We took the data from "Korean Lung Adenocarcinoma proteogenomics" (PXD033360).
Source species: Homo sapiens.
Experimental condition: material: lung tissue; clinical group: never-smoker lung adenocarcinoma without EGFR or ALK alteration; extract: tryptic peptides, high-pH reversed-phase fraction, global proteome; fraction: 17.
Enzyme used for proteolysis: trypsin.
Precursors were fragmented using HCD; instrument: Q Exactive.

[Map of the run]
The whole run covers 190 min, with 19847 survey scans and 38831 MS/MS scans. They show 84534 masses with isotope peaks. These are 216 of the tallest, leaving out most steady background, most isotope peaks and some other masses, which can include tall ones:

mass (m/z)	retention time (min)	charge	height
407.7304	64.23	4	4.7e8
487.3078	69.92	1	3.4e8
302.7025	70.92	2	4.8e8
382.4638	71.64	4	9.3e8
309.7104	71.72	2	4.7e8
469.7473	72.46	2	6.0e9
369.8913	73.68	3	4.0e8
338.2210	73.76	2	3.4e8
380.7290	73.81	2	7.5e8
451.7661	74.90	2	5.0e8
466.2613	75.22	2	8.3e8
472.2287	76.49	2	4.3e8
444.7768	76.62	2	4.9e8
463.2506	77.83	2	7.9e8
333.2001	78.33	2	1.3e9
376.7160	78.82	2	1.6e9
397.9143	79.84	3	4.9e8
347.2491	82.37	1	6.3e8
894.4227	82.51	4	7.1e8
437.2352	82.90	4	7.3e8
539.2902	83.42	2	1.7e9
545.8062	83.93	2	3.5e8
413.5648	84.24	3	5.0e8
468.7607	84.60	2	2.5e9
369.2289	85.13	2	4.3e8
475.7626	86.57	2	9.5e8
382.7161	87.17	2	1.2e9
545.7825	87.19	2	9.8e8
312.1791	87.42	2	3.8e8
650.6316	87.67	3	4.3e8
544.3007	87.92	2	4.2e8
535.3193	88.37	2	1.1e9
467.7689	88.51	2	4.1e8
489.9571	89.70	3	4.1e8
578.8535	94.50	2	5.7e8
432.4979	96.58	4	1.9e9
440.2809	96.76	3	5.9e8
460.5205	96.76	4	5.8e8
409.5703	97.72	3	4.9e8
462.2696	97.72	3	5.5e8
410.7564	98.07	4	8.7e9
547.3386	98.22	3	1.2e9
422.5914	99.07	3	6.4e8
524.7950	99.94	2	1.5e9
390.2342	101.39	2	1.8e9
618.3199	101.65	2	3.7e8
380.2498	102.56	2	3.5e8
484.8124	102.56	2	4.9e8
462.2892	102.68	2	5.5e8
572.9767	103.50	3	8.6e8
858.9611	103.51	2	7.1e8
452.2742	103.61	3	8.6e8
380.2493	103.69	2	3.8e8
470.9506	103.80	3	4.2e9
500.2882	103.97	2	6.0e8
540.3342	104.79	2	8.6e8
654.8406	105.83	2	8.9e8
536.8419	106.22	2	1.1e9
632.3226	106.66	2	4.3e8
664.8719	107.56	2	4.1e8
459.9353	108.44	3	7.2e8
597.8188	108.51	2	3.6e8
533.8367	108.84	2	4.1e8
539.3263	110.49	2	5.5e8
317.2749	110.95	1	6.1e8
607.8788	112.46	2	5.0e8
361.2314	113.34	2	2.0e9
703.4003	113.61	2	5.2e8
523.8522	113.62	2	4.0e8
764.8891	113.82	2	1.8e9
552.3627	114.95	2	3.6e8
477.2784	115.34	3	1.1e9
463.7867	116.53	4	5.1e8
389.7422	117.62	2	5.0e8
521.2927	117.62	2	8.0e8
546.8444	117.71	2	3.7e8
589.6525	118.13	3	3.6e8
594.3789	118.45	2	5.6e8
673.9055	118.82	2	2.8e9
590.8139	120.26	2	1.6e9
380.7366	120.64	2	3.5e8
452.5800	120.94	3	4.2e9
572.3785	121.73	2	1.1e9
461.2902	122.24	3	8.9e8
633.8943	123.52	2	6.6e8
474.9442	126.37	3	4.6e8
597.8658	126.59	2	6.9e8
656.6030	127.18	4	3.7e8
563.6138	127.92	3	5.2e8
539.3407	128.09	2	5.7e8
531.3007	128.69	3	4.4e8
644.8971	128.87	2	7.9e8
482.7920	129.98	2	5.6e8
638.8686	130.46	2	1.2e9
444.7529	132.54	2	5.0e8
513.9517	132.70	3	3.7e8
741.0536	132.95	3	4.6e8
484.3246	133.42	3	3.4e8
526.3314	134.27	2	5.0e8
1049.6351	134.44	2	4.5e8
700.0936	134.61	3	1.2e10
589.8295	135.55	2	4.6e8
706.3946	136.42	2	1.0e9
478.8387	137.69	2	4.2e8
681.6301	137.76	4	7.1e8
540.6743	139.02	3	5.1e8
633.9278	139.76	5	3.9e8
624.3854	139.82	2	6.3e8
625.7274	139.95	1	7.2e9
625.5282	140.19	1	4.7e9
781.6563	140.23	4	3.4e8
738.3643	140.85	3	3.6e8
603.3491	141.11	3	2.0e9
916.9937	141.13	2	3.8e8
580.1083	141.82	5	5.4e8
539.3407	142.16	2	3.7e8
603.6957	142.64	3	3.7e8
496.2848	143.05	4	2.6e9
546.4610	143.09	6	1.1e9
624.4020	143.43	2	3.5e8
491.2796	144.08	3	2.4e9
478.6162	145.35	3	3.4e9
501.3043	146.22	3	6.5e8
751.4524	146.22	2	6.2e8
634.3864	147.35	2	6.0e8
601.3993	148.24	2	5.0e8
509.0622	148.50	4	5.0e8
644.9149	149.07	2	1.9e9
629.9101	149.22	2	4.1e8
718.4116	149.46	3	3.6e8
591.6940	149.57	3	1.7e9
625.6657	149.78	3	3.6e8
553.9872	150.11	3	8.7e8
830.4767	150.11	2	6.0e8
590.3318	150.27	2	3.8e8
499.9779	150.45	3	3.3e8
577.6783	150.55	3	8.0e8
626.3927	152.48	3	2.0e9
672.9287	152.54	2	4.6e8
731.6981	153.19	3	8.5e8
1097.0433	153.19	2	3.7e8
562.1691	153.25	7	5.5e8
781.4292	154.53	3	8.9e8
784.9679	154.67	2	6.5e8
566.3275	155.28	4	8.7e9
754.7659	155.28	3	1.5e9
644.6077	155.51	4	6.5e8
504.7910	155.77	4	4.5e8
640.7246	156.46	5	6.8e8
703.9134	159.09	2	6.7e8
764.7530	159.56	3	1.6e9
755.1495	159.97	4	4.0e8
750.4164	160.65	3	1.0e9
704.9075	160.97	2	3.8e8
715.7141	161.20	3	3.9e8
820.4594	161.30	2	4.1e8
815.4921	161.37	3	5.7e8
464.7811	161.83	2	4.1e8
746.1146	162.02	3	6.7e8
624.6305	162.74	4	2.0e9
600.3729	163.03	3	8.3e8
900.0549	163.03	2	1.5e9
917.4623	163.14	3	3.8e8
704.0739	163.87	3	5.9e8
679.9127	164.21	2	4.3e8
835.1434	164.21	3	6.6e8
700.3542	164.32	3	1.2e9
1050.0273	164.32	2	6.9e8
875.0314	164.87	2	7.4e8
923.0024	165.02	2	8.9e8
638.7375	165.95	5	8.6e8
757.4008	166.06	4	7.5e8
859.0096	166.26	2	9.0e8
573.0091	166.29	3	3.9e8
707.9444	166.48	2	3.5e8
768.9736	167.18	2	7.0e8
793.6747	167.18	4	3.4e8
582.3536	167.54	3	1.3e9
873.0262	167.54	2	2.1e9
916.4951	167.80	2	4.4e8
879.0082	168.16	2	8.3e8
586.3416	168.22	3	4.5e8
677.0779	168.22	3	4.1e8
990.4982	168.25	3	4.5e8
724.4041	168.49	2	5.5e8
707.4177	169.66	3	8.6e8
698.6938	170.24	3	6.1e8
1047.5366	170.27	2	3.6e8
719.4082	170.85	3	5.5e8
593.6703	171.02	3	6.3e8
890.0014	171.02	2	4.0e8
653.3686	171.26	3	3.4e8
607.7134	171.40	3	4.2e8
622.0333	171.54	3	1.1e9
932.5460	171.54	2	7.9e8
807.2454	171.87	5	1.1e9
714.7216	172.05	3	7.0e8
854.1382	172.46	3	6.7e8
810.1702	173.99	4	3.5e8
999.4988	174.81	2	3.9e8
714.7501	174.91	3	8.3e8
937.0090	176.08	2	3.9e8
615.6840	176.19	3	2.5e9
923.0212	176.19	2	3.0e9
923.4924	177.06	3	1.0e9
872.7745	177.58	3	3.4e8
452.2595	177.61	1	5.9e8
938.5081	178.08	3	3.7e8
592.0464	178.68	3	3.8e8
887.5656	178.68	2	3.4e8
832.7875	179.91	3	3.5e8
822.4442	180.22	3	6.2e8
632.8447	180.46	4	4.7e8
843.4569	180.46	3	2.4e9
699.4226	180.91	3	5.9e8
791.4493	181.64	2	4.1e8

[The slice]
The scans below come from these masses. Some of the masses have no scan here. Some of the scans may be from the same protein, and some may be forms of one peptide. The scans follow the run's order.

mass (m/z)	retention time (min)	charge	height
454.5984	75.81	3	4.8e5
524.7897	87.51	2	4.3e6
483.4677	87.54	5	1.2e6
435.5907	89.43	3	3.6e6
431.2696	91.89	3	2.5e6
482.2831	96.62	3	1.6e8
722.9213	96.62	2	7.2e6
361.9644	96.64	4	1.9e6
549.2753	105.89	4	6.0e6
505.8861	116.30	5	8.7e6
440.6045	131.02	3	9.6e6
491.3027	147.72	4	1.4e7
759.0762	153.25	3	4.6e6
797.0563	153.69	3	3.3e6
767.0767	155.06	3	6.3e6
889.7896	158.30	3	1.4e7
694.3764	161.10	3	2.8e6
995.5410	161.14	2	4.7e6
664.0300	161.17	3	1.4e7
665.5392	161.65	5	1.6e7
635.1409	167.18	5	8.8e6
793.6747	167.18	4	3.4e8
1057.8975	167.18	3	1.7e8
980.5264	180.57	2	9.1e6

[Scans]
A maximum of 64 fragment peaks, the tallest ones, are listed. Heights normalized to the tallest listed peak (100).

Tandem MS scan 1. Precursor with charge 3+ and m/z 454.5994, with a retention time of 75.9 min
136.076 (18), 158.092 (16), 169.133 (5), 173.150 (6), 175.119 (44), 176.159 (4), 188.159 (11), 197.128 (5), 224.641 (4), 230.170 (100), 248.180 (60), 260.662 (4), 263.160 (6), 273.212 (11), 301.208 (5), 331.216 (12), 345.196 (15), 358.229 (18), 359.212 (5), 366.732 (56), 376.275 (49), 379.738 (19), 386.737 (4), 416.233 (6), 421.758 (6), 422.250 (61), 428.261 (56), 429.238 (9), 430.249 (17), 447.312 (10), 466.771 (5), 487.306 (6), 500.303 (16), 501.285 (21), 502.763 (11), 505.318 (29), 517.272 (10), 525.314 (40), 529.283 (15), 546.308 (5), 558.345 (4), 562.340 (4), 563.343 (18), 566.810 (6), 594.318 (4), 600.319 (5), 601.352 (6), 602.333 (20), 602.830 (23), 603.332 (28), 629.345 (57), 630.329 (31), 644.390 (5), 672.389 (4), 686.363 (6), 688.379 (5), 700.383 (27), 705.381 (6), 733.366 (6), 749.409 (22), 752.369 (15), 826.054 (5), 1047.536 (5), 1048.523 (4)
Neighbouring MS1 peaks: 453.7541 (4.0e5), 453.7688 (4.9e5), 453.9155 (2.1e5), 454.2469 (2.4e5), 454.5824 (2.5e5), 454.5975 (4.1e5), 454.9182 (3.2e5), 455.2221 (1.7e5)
Annotation: 230.170 intact tag, 422.250 y_5-H2O++, 366.732 y_4++, 376.275 y_1, 630.329 b_4, 505.318 y_2, 501.285 b_3, 602.333 a_4, 430.249 b_2, 331.216 y_3++, 273.212 a_1, 429.238 b_6++, 487.306 y_2-H2O, 466.771 y_6++, 644.390 y_3-NH3, 301.208 b_1
First choice: (tmt)-AEAEAREK(tmt) 0.95
From: Myosin-9 (MYH9, P35579) (or a close relative)

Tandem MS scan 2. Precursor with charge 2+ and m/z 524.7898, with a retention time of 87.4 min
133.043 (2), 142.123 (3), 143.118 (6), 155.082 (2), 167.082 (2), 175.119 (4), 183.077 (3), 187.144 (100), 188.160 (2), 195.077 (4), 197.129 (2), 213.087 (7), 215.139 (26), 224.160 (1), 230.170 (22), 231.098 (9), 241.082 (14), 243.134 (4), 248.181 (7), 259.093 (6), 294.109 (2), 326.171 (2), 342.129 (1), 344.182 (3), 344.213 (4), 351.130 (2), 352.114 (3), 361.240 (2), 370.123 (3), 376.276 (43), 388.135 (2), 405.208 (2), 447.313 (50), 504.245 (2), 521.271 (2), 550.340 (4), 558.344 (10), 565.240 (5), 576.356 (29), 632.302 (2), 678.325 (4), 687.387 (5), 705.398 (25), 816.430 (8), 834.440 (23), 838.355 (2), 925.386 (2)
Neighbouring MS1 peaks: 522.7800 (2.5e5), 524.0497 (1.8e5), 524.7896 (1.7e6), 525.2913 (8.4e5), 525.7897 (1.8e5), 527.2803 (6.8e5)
Annotation: 187.144 a_2, 447.313 y_2, 376.276 y_1, 576.356 y_3, 215.139 b_2, 705.398 y_4, 834.440 y_5, 230.170 intact tag, 241.082 internal-EE-H2O, 558.344 y_3-H2O, 231.098 internal-EE-CO, 816.430 y_5-H2O, 259.093 internal-EE, 687.387 y_4-H2O, 243.134 internal-LE, 370.123 internal-EEE-H2O, 344.182 b_3, 326.171 b_3-H2O, 197.129 b_2-H2O, 388.135 internal-EEE
First choice: TLEEEAK(tmt) 0.99
From: Myosin-9 (MYH9, P35579)

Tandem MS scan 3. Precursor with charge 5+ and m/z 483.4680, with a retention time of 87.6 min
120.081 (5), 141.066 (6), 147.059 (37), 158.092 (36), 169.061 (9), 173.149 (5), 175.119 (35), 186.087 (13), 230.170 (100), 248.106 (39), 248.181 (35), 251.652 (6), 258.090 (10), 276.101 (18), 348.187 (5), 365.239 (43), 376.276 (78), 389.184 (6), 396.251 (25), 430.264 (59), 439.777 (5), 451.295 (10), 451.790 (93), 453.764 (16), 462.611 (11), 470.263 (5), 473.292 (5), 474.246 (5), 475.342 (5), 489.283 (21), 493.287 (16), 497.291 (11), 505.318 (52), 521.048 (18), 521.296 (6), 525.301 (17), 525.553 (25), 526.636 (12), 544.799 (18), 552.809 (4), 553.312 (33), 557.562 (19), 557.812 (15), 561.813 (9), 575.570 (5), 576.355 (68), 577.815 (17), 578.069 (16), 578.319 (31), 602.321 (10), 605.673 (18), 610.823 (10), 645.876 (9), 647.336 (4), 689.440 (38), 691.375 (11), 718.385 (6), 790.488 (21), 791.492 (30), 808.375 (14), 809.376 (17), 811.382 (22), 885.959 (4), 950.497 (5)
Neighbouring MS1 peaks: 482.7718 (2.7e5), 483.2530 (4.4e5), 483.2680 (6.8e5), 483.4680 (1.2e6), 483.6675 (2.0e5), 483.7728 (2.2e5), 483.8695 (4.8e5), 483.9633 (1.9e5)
Annotation: 230.170 intact tag, 158.092 y_1-NH3, 175.119 y_1, 553.312 y_8++, 791.492 y_5, 396.251 y_5++, 489.283 y_7++, 544.799 y_8-NH3++, 453.764 y_6++, 526.636 y_10+++, 610.823 y_9++, 718.385 b_8++
First choice: (tmt)-NAEQYK(tmt)DQADK(tmt)ASTR with an M+1 precursor 0.98
From: Myosin-9 (MYH9, P35579)

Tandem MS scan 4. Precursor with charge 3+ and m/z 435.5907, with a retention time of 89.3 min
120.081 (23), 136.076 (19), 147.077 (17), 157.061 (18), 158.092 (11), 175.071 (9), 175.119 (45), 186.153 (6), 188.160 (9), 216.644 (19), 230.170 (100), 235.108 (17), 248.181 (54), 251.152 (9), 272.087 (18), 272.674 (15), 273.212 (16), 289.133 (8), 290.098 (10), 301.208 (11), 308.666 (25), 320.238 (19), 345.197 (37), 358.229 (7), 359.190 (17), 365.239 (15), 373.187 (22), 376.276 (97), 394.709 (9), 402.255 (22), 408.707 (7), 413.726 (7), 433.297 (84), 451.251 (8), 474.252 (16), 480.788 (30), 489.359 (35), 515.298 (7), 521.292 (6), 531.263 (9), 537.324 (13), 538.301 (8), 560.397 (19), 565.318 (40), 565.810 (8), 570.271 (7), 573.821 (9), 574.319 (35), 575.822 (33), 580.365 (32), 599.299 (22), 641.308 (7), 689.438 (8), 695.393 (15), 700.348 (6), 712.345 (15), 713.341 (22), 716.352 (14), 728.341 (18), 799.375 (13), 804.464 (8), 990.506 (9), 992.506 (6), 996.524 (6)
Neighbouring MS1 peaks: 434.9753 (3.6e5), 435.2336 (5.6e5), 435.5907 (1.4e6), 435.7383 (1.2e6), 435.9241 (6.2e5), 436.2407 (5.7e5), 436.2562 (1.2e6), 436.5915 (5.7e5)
Annotation: 230.170 intact tag, 376.276 y_1, 345.197 b_1, 489.359 y_2, 480.788 y_6++, 308.666 b_3++, 599.299 b_3-NH3, 373.187 b_4++, 560.397 y_3, 728.341 b_4-NH3, 799.375 b_5-NH3, 251.152 b_2++, 689.438 y_4, 804.464 y_5, 408.707 b_5++
First choice: (tmt)-N(deam)RDEAIK(tmt) 0.99
From: Myosin-9 (MYH9, P35579)

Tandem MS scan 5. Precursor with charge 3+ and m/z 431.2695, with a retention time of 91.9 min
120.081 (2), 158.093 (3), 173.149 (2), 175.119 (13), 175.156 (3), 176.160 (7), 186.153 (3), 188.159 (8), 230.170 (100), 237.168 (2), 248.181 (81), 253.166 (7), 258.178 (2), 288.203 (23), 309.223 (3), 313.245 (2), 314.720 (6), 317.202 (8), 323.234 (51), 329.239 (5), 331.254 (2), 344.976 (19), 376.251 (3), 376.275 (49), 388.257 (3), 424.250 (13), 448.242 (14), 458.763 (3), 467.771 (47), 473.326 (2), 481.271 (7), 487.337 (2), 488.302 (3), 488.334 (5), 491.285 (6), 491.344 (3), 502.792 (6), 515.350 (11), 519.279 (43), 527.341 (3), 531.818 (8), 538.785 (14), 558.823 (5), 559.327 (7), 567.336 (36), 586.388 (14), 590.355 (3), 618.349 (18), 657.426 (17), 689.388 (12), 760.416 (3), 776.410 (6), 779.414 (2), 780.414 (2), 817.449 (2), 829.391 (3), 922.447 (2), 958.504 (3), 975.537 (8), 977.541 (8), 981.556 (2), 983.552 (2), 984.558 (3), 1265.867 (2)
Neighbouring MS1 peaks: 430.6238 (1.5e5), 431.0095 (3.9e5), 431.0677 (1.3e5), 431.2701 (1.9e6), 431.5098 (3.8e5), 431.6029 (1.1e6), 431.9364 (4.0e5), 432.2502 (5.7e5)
Annotation: 230.170 intact tag, 376.275 y_1, 519.279 b_3, 618.349 b_4, 657.426 y_4-NH3, 448.242 b_2, 586.388 y_3-NH3, 689.388 b_5, 515.350 y_2-NH3, 317.202 b_1, 491.285 a_3, 590.355 a_4, 458.763 b_7++, 760.416 b_6, 488.302 y_7++, 258.178 y_2-NH3++
First choice: (tmt)-SMAVAARK(tmt) 0.99
From: Myosin-9 (MYH9, P35579)

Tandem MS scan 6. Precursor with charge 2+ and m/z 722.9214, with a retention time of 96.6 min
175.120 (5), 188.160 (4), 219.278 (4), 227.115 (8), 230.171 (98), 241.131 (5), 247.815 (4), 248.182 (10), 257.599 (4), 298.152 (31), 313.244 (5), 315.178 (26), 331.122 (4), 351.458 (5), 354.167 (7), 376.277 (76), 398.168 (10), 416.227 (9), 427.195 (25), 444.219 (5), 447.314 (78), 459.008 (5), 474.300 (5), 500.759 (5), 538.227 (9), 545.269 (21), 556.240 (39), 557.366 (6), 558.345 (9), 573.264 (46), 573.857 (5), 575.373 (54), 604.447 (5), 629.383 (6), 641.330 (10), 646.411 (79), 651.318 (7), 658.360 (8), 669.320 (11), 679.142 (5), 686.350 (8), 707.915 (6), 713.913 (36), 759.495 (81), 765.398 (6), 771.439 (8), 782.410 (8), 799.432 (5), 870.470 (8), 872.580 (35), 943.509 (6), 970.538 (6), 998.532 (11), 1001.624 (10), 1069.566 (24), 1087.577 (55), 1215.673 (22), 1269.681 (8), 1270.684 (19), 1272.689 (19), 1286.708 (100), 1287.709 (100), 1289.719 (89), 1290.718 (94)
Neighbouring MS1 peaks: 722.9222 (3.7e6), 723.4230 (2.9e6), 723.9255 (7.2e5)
Annotation: 230.171 intact tag, 759.495 y_5, 646.411 y_4, 447.314 y_2, 376.277 y_1, 575.373 y_3, 573.264 b_5, 556.240 b_5-NH3, 713.913 precursor-H2O++, 872.580 y_6, 298.152 b_3-NH3, 315.178 b_3, 427.195 b_4-NH3, 1069.566 b_10, 545.269 a_5, 669.320 b_6-NH3, 998.532 b_9, 1001.624 y_7, 416.227 a_4, 558.345 y_3-NH3, 870.470 b_8, 771.439 a_7, 782.410 b_7-NH3, 686.350 b_6, 970.538 a_9, 629.383 y_4-NH3, 557.366 y_3-H2O, 799.432 b_7, 444.219 b_4
First choice: ASREEILAQAK(tmt) 0.99
From: Myosin-9 (MYH9, P35579)

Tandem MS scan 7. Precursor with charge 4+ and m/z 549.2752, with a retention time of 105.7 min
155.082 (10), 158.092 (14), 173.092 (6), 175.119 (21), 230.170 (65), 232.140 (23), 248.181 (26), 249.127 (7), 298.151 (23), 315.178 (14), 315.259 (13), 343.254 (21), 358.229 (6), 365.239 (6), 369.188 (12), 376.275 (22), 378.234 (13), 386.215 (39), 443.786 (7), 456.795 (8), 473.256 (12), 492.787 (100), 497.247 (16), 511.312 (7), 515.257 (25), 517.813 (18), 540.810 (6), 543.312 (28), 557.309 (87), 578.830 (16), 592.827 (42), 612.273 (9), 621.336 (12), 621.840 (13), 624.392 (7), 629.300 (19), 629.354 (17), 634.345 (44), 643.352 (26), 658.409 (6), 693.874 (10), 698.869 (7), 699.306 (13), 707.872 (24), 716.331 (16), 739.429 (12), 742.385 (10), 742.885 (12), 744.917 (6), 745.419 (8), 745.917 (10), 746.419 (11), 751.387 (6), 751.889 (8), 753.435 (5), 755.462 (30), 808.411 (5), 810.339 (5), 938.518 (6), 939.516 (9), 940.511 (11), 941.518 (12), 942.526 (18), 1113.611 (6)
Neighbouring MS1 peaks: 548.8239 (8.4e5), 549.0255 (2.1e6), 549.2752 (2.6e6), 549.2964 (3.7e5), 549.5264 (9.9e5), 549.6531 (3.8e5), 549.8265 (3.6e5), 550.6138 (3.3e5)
Annotation: 492.787 b_6++, 557.309 b_7++, 230.170 intact tag, 634.345 b_9-H2O++, 592.827 b_8++, 386.215 y_4-CH4SO, 643.352 b_9++, 515.257 y_5-CH4SO, 707.872 b_10++, 232.140 y_2, 343.254 b_1, 175.119 y_1, 629.300 y_6-CH4SO, 716.331 y_7-CH4SO, 315.178 y_3-CH4SO, 158.092 y_1-NH3, 315.259 a_1, 742.885 b_11-H2O++ iso1, 739.429 b_4-NH3, 742.385 b_11-H2O++, 155.082 internal-AT-H2O, 751.889 b_11++ iso1, 698.869 b_10-H2O++, 173.092 internal-AT, 1113.611 b_7, 751.387 b_11++, 808.411 b_12++
First choice: (tmt)-LQRELDEATESNEAM(ox)GR 0.80

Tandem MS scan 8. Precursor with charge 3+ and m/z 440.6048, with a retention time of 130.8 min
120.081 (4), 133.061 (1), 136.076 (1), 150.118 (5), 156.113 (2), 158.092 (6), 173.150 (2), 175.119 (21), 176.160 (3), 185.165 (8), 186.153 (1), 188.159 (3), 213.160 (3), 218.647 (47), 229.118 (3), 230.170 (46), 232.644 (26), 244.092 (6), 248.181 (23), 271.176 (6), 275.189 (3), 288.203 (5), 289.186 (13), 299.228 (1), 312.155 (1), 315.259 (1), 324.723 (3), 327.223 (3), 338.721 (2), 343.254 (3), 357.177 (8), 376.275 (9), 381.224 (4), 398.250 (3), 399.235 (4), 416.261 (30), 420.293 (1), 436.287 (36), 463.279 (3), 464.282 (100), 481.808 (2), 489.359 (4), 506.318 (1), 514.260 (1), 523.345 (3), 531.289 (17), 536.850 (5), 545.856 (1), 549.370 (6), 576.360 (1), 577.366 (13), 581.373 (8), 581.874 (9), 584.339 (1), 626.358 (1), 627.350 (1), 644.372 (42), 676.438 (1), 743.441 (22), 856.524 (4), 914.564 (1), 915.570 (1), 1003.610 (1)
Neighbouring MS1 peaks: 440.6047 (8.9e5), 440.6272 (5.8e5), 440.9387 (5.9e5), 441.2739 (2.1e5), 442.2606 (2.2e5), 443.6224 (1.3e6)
Annotation: 464.282 b_2, 230.170 intact tag, 644.372 y_5, 436.287 a_2, 416.261 y_3, 232.644 b_2++, 743.441 y_6, 175.119 y_1, 531.289 y_4, 577.366 b_3, 289.186 b_3++, 185.165 internal-LV-CO, 357.177 internal-LDQ, 244.092 internal-DQ, 271.176 y_2-NH3, 158.092 y_1-NH3, 549.370 a_3, 288.203 y_2, 399.235 y_3-NH3, 856.524 y_7, 213.160 internal-LV, 398.250 y_3-H2O, 327.223 b_1, 229.118 internal-LD, 338.721 b_4++, 514.260 y_4-NH3, 676.438 b_4, 299.228 a_1, 626.358 y_5-H2O, 627.350 y_5-NH3
First choice: (tmt)-PHLVLDQLR 0.99
From: Myosin-9 (MYH9, P35579) (or a close relative)

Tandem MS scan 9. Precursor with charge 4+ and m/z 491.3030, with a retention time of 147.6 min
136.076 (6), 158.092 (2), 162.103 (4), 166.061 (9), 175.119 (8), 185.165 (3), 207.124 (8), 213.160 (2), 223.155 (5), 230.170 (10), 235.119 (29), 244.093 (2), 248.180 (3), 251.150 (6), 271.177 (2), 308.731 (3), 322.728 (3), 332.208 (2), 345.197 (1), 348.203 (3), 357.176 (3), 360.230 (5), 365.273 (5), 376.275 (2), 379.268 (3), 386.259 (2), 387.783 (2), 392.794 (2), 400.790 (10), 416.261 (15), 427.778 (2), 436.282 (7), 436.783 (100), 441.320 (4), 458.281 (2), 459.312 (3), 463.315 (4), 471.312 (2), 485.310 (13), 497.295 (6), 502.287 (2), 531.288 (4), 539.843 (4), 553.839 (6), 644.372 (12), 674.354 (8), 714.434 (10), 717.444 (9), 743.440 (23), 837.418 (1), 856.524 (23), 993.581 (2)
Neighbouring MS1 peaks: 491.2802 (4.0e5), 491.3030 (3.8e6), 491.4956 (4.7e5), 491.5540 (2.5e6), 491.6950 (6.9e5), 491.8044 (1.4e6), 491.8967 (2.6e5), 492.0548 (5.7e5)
Compared with scan 8, this peptide measures about 642.39 Da heavier. The peaks in common include that scan's y_1, y_3, y_4, y_5, y_6 and y_7. Shifted by that mass, divided by the ion's charge: scan 8's b_2++ to 553.839 (b_6++ here).
Annotation: 436.783 b_4++, 235.119 internal-PH, 856.524 y_7, 743.440 y_6, 416.261 y_3, 485.310 b_5++, 644.372 y_5, 230.170 intact tag, 207.124 internal-PH-CO, 175.119 y_1, 553.839 b_6++, 251.150 internal-HL, 497.295 y_8++, 223.155 internal-HL-CO, 531.288 y_4, 379.268 b_3++, 322.728 b_2++, 185.165 internal-LV-CO, 357.176 internal-LDQ, 348.203 internal-PHL, 244.093 internal-DQ, 158.092 y_1-NH3, 213.160 internal-LV, 271.177 y_2-NH3, 993.581 y_8, 427.778 b_4-H2O++
First choice: (tmt)-GK(tmt)LDPHLVLDQLR 0.99
From: Myosin-9 (MYH9, P35579) (or a close relative)

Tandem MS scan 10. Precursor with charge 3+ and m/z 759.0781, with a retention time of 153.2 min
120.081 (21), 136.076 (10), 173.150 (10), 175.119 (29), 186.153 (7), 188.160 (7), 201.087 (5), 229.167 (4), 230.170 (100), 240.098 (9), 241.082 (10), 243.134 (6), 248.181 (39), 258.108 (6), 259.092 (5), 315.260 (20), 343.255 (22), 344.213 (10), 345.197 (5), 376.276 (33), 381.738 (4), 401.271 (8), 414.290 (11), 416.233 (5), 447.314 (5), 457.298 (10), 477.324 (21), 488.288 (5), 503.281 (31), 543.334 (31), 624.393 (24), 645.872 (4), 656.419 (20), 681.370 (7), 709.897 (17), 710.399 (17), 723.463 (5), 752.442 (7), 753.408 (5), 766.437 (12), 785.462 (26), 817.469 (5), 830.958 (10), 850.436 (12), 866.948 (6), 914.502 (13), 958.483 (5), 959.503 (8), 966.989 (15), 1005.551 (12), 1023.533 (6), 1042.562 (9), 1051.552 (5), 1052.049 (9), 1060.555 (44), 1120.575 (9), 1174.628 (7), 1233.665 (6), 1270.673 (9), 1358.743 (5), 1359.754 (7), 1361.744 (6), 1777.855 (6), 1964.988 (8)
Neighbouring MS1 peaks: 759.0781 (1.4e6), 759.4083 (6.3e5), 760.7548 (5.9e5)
Annotation: 230.170 intact tag, 503.281 y_6++, 543.334 b_3, 175.119 y_1, 785.462 b_5, 343.255 b_1, 656.419 b_4, 315.260 a_1, 966.989 y_14++, 914.502 b_6, 1005.551 y_6, 414.290 b_2, 1120.575 y_7, 1270.673 b_9, 1042.562 b_7, 681.370 y_9++, 1233.665 y_8, 866.948 y_12++, 958.483 y_14-NH3++, 753.408 precursor-NH3+++, 381.738 y_4++
First choice: (tmt)-IAQ(deam)LEEQLDNETK(tmt)ER 0.99
From: Myosin-9 (MYH9, P35579)

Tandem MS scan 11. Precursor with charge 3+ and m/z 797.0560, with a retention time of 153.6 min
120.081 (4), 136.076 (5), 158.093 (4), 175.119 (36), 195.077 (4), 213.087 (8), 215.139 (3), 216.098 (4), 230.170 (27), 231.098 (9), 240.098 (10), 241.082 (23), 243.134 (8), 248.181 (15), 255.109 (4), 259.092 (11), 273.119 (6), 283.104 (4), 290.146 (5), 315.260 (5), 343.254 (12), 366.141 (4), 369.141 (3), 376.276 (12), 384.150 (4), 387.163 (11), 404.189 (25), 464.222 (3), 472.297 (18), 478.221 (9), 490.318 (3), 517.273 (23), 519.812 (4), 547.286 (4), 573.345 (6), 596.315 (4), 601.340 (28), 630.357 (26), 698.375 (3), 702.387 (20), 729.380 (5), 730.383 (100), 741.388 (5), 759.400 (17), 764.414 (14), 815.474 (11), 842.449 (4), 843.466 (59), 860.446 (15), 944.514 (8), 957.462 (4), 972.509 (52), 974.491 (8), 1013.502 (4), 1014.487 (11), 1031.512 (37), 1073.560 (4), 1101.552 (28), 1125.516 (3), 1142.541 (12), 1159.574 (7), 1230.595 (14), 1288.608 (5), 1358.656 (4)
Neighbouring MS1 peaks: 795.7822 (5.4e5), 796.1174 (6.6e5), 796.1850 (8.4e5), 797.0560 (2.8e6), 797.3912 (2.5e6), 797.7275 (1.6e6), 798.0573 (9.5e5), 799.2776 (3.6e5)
Annotation: 730.383 b_4, 843.466 b_5, 972.509 b_6, 1031.512 y_9, 175.119 y_1, 1101.552 b_7, 601.340 b_3, 230.170 intact tag, 630.357 y_5, 404.189 y_3, 241.082 internal-EE-H2O, 517.273 y_4, 702.387 a_4, 472.297 b_2, 759.400 y_6, 860.446 y_7, 1230.595 b_8, 343.254 b_1, 1142.541 y_10-NH3, 1014.487 y_9-NH3, 259.092 internal-EE, 815.474 a_5, 387.163 y_3-NH3, 231.098 internal-TE, 944.514 a_6, 974.491 y_8, 213.087 internal-TE-H2O, 243.134 internal-EL, 1159.574 y_10, 273.119 y_2-NH3, 573.345 a_3, 1288.608 y_11, 315.260 a_1, 741.388 y_6-H2O, 290.146 y_2, 1073.560 a_7, 957.462 y_8-NH3, 158.093 y_1-NH3, 216.098 internal-NT, 1013.502 y_9-H2O, 1358.656 b_9, 215.139 internal-EL-CO
First choice: (tmt)-LEEELEEEQGNTELINDR 0.99
From: Myosin-9 (MYH9, P35579)

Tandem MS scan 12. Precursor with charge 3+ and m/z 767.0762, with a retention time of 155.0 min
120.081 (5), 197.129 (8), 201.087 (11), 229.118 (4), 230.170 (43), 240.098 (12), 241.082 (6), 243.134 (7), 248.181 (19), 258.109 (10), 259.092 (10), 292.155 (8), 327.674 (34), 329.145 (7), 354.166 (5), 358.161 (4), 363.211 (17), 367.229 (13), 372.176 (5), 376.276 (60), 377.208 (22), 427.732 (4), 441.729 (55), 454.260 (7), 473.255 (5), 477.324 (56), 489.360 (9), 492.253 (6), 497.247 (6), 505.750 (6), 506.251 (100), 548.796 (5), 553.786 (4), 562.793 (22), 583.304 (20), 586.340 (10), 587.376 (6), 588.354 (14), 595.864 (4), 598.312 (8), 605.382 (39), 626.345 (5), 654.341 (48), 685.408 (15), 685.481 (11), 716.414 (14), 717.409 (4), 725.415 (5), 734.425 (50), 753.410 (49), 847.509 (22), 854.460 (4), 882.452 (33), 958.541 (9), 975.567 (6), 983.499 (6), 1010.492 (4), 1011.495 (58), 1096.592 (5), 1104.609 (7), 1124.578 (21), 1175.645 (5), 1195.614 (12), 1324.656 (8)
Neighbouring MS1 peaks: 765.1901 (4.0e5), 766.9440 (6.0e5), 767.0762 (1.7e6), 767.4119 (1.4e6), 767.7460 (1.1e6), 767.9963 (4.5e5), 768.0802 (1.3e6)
Annotation: 506.251 b_7++, 376.276 y_1, 1011.495 b_7, 477.324 y_2, 441.729 b_6++, 734.425 y_4, 753.410 b_5, 654.341 b_4, 230.170 intact tag, 605.382 y_3, 327.674 b_4++, 882.452 b_6, 847.509 y_5, 377.208 b_5++, 562.793 b_8++, 1124.578 b_8, 583.304 b_3, 716.414 y_4-H2O, 588.354 y_3-NH3, 367.229 b_1, 1195.614 b_9, 240.098 internal-EQ-H2O, 201.087 internal-Q(deam)A, 258.109 internal-EQ, 259.092 internal-EE, 958.541 y_6-NH3, 598.312 b_9++, 1324.656 b_10, 292.155 b_3++, 243.134 internal-EL, 1104.609 y_7, 329.145 internal-AEQ, 454.260 b_2, 975.567 y_6, 983.499 a_7, 241.082 internal-EE-H2O, 587.376 y_3-H2O, 497.247 b_7-H2O++, 354.166 internal-EEL-H2O, 725.415 a_5, 372.176 internal-EEL, 1175.645 y_8, 626.345 a_4, 229.118 internal-VE, 358.161 internal-VEE, 553.786 b_8-H2O++, 854.460 a_6
First choice: (tmt)-HSQ(deam)AVEELAEQLEQTK(tmt) 0.99
From: Myosin-9 (MYH9, P35579)

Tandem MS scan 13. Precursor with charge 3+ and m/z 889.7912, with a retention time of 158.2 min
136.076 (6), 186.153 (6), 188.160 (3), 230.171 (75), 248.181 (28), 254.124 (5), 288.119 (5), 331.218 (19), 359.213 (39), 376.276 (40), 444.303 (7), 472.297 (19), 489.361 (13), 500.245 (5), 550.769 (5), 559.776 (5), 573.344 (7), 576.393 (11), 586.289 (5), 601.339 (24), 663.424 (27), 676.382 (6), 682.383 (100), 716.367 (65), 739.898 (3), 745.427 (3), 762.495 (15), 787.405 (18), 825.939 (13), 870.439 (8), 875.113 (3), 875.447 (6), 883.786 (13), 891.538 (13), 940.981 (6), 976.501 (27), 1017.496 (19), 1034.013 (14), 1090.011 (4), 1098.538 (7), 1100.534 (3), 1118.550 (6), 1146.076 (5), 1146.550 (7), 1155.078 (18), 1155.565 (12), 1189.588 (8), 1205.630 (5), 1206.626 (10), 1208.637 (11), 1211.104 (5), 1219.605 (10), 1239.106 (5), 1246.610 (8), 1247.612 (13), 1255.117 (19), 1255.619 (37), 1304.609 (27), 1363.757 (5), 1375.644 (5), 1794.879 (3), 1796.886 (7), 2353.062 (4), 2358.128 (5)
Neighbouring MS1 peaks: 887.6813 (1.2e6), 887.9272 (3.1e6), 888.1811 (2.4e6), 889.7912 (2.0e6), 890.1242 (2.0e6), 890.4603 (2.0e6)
Annotation: 682.383 y_10++, 230.171 intact tag, 716.367 b_4, 376.276 y_1, 359.213 b_1, 976.501 y_16++, 1304.609 b_10, 663.424 y_4, 601.339 b_3, 472.297 b_2, 331.218 a_1, 1017.496 b_7, 787.405 b_5, 1155.078 y_19++, 762.495 y_5, 1034.013 y_17++, 883.786 precursor-H2O+++, 825.939 y_13++, 489.361 y_2, 891.538 y_6, 576.393 y_3, 870.439 b_6-H2O, 1189.588 b_9, 1098.538 y_18++, 573.344 a_3, 1146.550 b_19++, 444.303 a_2, 1118.550 b_8, 940.981 y_15++, 1363.757 y_10, 288.119 internal-DAT, 1146.076 y_19-H2O++, 1375.644 b_11, 1090.011 b_18++, 739.898 y_11++, 1100.534 b_8-H2O
First choice: (tmt)-ELEDATETADAMNREVSSLK(tmt) 0.99
From: Myosin-9 (MYH9, P35579)

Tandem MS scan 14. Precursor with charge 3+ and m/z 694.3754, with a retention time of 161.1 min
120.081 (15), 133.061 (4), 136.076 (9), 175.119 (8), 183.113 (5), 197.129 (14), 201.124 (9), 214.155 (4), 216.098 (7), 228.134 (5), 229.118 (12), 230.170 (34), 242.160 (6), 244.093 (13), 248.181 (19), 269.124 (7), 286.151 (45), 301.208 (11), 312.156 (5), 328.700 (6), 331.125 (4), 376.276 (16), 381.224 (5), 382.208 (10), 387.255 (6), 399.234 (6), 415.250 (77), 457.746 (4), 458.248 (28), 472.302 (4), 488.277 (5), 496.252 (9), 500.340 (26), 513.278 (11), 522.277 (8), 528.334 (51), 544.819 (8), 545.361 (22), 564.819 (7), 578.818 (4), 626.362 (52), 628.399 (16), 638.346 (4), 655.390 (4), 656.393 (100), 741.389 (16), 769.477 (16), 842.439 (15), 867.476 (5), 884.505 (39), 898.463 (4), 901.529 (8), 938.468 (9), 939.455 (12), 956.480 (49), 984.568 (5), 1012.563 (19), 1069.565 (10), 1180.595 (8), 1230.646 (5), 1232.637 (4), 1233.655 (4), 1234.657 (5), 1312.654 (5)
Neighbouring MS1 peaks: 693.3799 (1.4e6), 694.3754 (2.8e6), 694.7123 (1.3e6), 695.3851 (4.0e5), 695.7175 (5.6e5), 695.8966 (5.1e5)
Annotation: 656.393 b_4, 415.250 b_2, 626.362 y_5, 528.334 b_3, 956.480 y_8, 286.151 y_2, 884.505 b_6, 230.170 intact tag, 500.340 a_3, 1012.563 b_7, 741.389 y_6, 769.477 b_5, 628.399 a_4, 842.439 y_7, 244.093 internal-DQ, 229.118 internal-ID, 939.455 y_8-NH3, 513.278 y_4, 301.208 b_1, 1069.565 y_9, 382.208 y_3-NH3, 938.468 y_8-H2O, 496.252 y_4-NH3, 201.124 internal-ID-CO, 1180.595 y_10-NH3, 175.119 y_1, 269.124 y_2-NH3, 216.098 internal-NT, 387.255 a_2, 399.234 y_3, 228.134 internal-NL, 381.224 y_3-H2O, 1312.654 y_11, 867.476 b_6-NH3, 984.568 a_7, 331.125 internal-NTD
First choice: (tmt)-ANLQIDQINTDLNLE(-h2o)R 0.90
From: Myosin-9 (MYH9, P35579)

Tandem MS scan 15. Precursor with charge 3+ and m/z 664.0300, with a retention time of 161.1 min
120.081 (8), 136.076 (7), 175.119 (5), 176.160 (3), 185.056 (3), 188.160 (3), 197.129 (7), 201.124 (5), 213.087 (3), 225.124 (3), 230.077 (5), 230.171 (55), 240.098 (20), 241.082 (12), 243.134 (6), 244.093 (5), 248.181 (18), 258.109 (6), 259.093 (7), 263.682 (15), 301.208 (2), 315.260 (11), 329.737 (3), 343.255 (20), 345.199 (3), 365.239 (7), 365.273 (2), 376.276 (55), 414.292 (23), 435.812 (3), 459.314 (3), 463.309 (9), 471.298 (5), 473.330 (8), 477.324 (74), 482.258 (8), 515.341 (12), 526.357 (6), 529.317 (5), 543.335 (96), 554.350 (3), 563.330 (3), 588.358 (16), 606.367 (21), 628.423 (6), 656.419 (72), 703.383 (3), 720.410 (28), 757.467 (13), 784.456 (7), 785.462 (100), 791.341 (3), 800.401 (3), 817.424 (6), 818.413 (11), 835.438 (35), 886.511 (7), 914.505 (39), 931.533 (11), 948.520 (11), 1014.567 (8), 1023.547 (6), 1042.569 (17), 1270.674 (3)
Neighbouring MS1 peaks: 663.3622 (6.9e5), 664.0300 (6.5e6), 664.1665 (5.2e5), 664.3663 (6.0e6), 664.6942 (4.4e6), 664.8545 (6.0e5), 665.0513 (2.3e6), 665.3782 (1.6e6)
Relative to scan 10, the neutral mass is about 285.14 Da lighter. Recurring here: scan 10's b_1, b_2, b_3, b_4, b_5, b_6, b_7 and b_9. Shifted by that mass: that scan's y_6 to 720.410 (y_4 here), y_7 to 835.438 (y_5 here), y_8 to 948.520 (y_6 here).
Annotation: 785.462 b_5, 543.335 b_3, 477.324 y_2, 656.419 b_4, 230.171 intact tag, 376.276 y_1, 914.505 b_6, 835.438 y_5, 720.410 y_4, 414.292 b_2, 606.367 y_3, 343.255 b_1, 240.098 internal-EQ-H2O, 1042.569 b_7, 588.358 y_3-H2O, 757.467 a_5, 241.082 internal-EE-H2O, 515.341 a_3, 818.413 y_5-NH3, 315.260 a_1, 948.520 y_6, 1014.567 a_7, 886.511 a_6, 259.093 internal-EE, 628.423 a_4, 817.424 y_5-H2O, 258.109 internal-EQ, 243.134 internal-Q(deam)L, 230.077 internal-DN, 244.093 internal-NE, 703.383 y_4-NH3, 459.314 y_2-H2O, 1270.674 b_9
First choice: (tmt)-IAQ(deam)LEEQLDNETK(tmt) 0.99
From: Myosin-9 (MYH9, P35579)

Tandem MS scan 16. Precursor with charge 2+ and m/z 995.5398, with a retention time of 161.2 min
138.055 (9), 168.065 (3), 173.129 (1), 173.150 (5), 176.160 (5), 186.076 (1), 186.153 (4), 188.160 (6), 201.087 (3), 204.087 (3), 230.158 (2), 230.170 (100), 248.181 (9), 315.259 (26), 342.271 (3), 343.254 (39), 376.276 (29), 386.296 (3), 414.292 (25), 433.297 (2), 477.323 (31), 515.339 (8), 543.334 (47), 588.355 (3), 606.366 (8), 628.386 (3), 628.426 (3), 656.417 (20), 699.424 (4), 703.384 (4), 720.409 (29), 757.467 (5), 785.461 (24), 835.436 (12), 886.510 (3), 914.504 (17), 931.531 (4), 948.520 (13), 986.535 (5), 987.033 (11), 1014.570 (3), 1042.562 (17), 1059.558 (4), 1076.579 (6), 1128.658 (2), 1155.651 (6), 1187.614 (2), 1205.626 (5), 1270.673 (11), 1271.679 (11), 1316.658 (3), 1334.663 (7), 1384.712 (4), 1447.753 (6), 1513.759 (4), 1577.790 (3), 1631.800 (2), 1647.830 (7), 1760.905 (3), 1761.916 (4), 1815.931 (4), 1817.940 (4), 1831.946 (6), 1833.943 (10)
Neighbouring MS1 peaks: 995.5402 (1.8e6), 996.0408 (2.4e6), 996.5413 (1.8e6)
The same neutral mass as scan 15, at another charge and at about the same time. Shared peaks include that scan's b_7, b_9, y_1, y_2, y_3, y_4, y_5 and y_6.
Annotation: 230.170 intact tag, 543.334 b_3, 343.254 b_1, 477.323 y_2, 720.409 y_4, 376.276 y_1, 315.259 a_1, 414.292 b_2, 785.461 b_5, 656.417 b_4, 1042.562 b_7, 914.504 b_6, 948.520 y_6, 835.436 y_5, 987.033 precursor-NH3++, 1271.679 b_9 iso1, 1270.673 b_9, 606.366 y_3, 515.339 a_3, 1334.663 y_9, 1647.830 y_12, 1076.579 y_7, 1155.651 b_8, 1447.753 y_10, 757.467 a_5, 1205.626 y_8, 986.535 precursor-H2O++, 1384.712 b_10, 1059.558 y_7-NH3, 703.384 y_4-NH3, 1513.759 b_11, 628.426 a_4, 1014.570 a_7, 886.510 a_6, 386.296 a_2, 588.355 y_3-H2O, 201.087 internal-AQ(deam), 1316.658 y_9-H2O, 1187.614 y_8-H2O
First choice: (tmt)-IAQ(deam)LEEQLDNETK(tmt) 0.99
From: Myosin-9 (MYH9, P35579)

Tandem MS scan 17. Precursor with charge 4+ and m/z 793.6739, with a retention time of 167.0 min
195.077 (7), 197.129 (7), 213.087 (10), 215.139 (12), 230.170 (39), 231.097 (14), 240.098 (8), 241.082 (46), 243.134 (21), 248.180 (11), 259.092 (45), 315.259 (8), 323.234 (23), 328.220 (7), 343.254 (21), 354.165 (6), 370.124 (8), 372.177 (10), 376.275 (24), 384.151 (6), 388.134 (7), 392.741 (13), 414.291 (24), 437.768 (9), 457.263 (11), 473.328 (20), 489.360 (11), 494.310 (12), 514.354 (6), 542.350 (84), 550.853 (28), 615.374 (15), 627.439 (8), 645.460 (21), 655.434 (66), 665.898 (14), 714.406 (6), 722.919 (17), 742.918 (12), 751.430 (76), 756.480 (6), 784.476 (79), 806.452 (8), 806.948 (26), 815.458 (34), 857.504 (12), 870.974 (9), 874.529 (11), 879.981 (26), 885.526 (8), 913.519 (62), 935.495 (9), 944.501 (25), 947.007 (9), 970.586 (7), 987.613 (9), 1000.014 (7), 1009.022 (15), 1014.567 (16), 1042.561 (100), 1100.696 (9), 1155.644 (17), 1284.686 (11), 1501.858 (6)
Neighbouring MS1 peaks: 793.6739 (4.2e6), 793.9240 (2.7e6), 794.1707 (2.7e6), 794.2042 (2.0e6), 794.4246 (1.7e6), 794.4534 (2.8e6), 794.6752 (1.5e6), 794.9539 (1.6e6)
Annotation: 1042.561 b_7, 542.350 b_3, 784.476 b_5, 751.430 y_11++, 655.434 b_4, 913.519 b_6, 241.082 internal-EE-H2O, 259.092 internal-EE, 230.170 intact tag, 815.458 y_12++, 550.853 y_7++, 879.981 y_13++, 806.948 y_12-NH3++, 944.501 y_14++, 376.275 y_1, 414.291 b_2, 323.234 y_3++, 243.134 internal-LE, 645.460 y_3, 343.254 b_1, 1155.644 b_8, 722.919 y_10++, 1014.567 a_7, 1009.022 y_15++, 615.374 y_8++, 665.898 y_9++, 231.097 internal-TE, 742.918 y_11-NH3++, 494.310 y_6++, 857.504 y_5-NH3, 215.139 internal-LE-CO, 874.529 y_5, 489.360 y_2, 457.263 internal-TELI, 1284.686 b_9, 372.177 internal-LEE, 213.087 internal-TE-H2O, 935.495 y_14-H2O++, 437.768 y_5++, 987.613 y_6, 870.974 y_13-H2O++, 1100.696 y_7, 315.259 a_1, 806.452 y_12-H2O++, 885.526 a_6, 370.124 internal-EEE-H2O, 627.439 a_4, 1000.014 y_15-H2O++, 970.586 y_6-NH3, 388.134 internal-EEE, 354.165 internal-LEE-H2O, 1501.858 y_11, 714.406 y_10-NH3++, 756.480 a_5, 514.354 a_3
First choice: (tmt)-IAQLEEELEEEQGNTELINDRLK(tmt) 0.99
From: Myosin-9 (MYH9, P35579)

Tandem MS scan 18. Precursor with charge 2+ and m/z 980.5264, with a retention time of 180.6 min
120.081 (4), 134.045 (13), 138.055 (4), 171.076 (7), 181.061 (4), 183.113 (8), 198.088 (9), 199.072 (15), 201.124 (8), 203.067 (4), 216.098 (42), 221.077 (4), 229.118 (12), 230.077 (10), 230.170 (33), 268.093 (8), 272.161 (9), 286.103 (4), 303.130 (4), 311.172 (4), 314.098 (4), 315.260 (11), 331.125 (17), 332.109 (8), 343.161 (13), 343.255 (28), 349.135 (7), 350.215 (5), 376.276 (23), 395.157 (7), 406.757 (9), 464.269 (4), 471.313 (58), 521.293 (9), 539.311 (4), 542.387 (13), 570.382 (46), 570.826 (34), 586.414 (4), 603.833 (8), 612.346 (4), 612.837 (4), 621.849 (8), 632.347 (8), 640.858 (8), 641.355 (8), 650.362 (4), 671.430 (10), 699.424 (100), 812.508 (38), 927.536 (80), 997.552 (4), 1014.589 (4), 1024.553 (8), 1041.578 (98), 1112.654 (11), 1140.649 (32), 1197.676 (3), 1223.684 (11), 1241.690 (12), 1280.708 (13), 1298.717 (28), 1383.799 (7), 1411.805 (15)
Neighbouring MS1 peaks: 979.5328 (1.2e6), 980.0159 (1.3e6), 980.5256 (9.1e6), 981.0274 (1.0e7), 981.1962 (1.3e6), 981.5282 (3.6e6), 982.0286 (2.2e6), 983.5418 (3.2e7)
Annotation: 699.424 b_4, 1041.578 b_7, 927.536 b_6, 471.313 b_2, 570.382 b_3, 216.098 internal-SQ, 812.508 b_5, 230.170 intact tag, 1140.649 b_8, 1298.717 b_10, 343.255 b_1, 331.125 y_3-H2O, 1411.805 b_11, 343.161 internal-LDN, 1280.708 b_10-H2O, 542.387 a_3, 134.045 y_1, 1241.690 b_9, 229.118 internal-VE, 1112.654 a_8, 315.260 a_1, 1223.684 b_9-H2O, 671.430 a_4, 230.077 internal-DN, 272.161 internal-TGL, 198.088 internal-SQ-H2O, 183.113 internal-VT-H2O, 1024.553 b_7-NH3, 201.124 internal-VT, 332.109 y_3-NH3, 349.135 y_3, 1383.799 a_11, 221.077 y_2, 203.067 y_2-H2O, 303.130 internal-SQS
First choice: (tmt)-LQVELDNVTGLLSQSD 0.99
From: Myosin-9 (MYH9, P35579)

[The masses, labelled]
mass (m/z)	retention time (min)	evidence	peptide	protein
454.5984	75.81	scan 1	(tmt)-AEAEAREK(tmt)	MYH9 (or a close relative)
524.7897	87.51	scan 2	TLEEEAK(tmt)	MYH9
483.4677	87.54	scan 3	(tmt)-NAEQYK(tmt)DQADK(tmt)ASTR with an M+1 precursor	MYH9
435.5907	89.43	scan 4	(tmt)-N(deam)RDEAIK(tmt)	MYH9
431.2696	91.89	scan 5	(tmt)-SMAVAARK(tmt)	MYH9
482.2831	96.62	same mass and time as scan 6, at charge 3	ASREEILAQAK(tmt)	MYH9
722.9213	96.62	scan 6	ASREEILAQAK(tmt)	MYH9
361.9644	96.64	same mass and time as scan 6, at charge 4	ASREEILAQAK(tmt)	MYH9
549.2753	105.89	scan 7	(tmt)-LQRELDEATESNEAM(ox)GR (uncertain)	-
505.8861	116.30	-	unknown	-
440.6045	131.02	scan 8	(tmt)-PHLVLDQLR	MYH9 (or a close relative)
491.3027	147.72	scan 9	(tmt)-GK(tmt)LDPHLVLDQLR	MYH9 (or a close relative)
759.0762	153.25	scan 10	(tmt)-IAQ(deam)LEEQLDNETK(tmt)ER	MYH9
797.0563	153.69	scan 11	(tmt)-LEEELEEEQGNTELINDR	MYH9
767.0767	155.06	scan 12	(tmt)-HSQ(deam)AVEELAEQLEQTK(tmt)	MYH9
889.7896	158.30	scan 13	(tmt)-ELEDATETADAMNREVSSLK(tmt)	MYH9
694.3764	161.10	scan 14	(tmt)-ANLQIDQINTDLNLE(-h2o)R	MYH9
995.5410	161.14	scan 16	(tmt)-IAQ(deam)LEEQLDNETK(tmt)	MYH9
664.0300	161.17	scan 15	(tmt)-IAQ(deam)LEEQLDNETK(tmt)	MYH9
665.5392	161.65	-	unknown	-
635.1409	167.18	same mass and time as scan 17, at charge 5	(tmt)-IAQLEEELEEEQGNTELINDRLK(tmt)	MYH9
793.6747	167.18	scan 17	(tmt)-IAQLEEELEEEQGNTELINDRLK(tmt)	MYH9
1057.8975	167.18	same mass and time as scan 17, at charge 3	(tmt)-IAQLEEELEEEQGNTELINDRLK(tmt)	MYH9
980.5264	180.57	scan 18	(tmt)-LQVELDNVTGLLSQSD	MYH9

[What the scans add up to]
- Scans 1, 2, 3, 4, 5, 6, 8, 9, 10, 11, 12, 13, 14, 15, 16, 17 and 18: 16 peptides of Myosin-9 (MYH9, P35579). These scans cover residues 681-693, 1175-1181, 1194-1209, 1278-1293, 1467-1474, 1606-1613, 1632-1638, 1659-1669, 1731-1753, 1755-1770, 1816-1830, 1857-1871 and 1899-1918 of its 1960 residues. 3 of the peptides could also come from a close relative.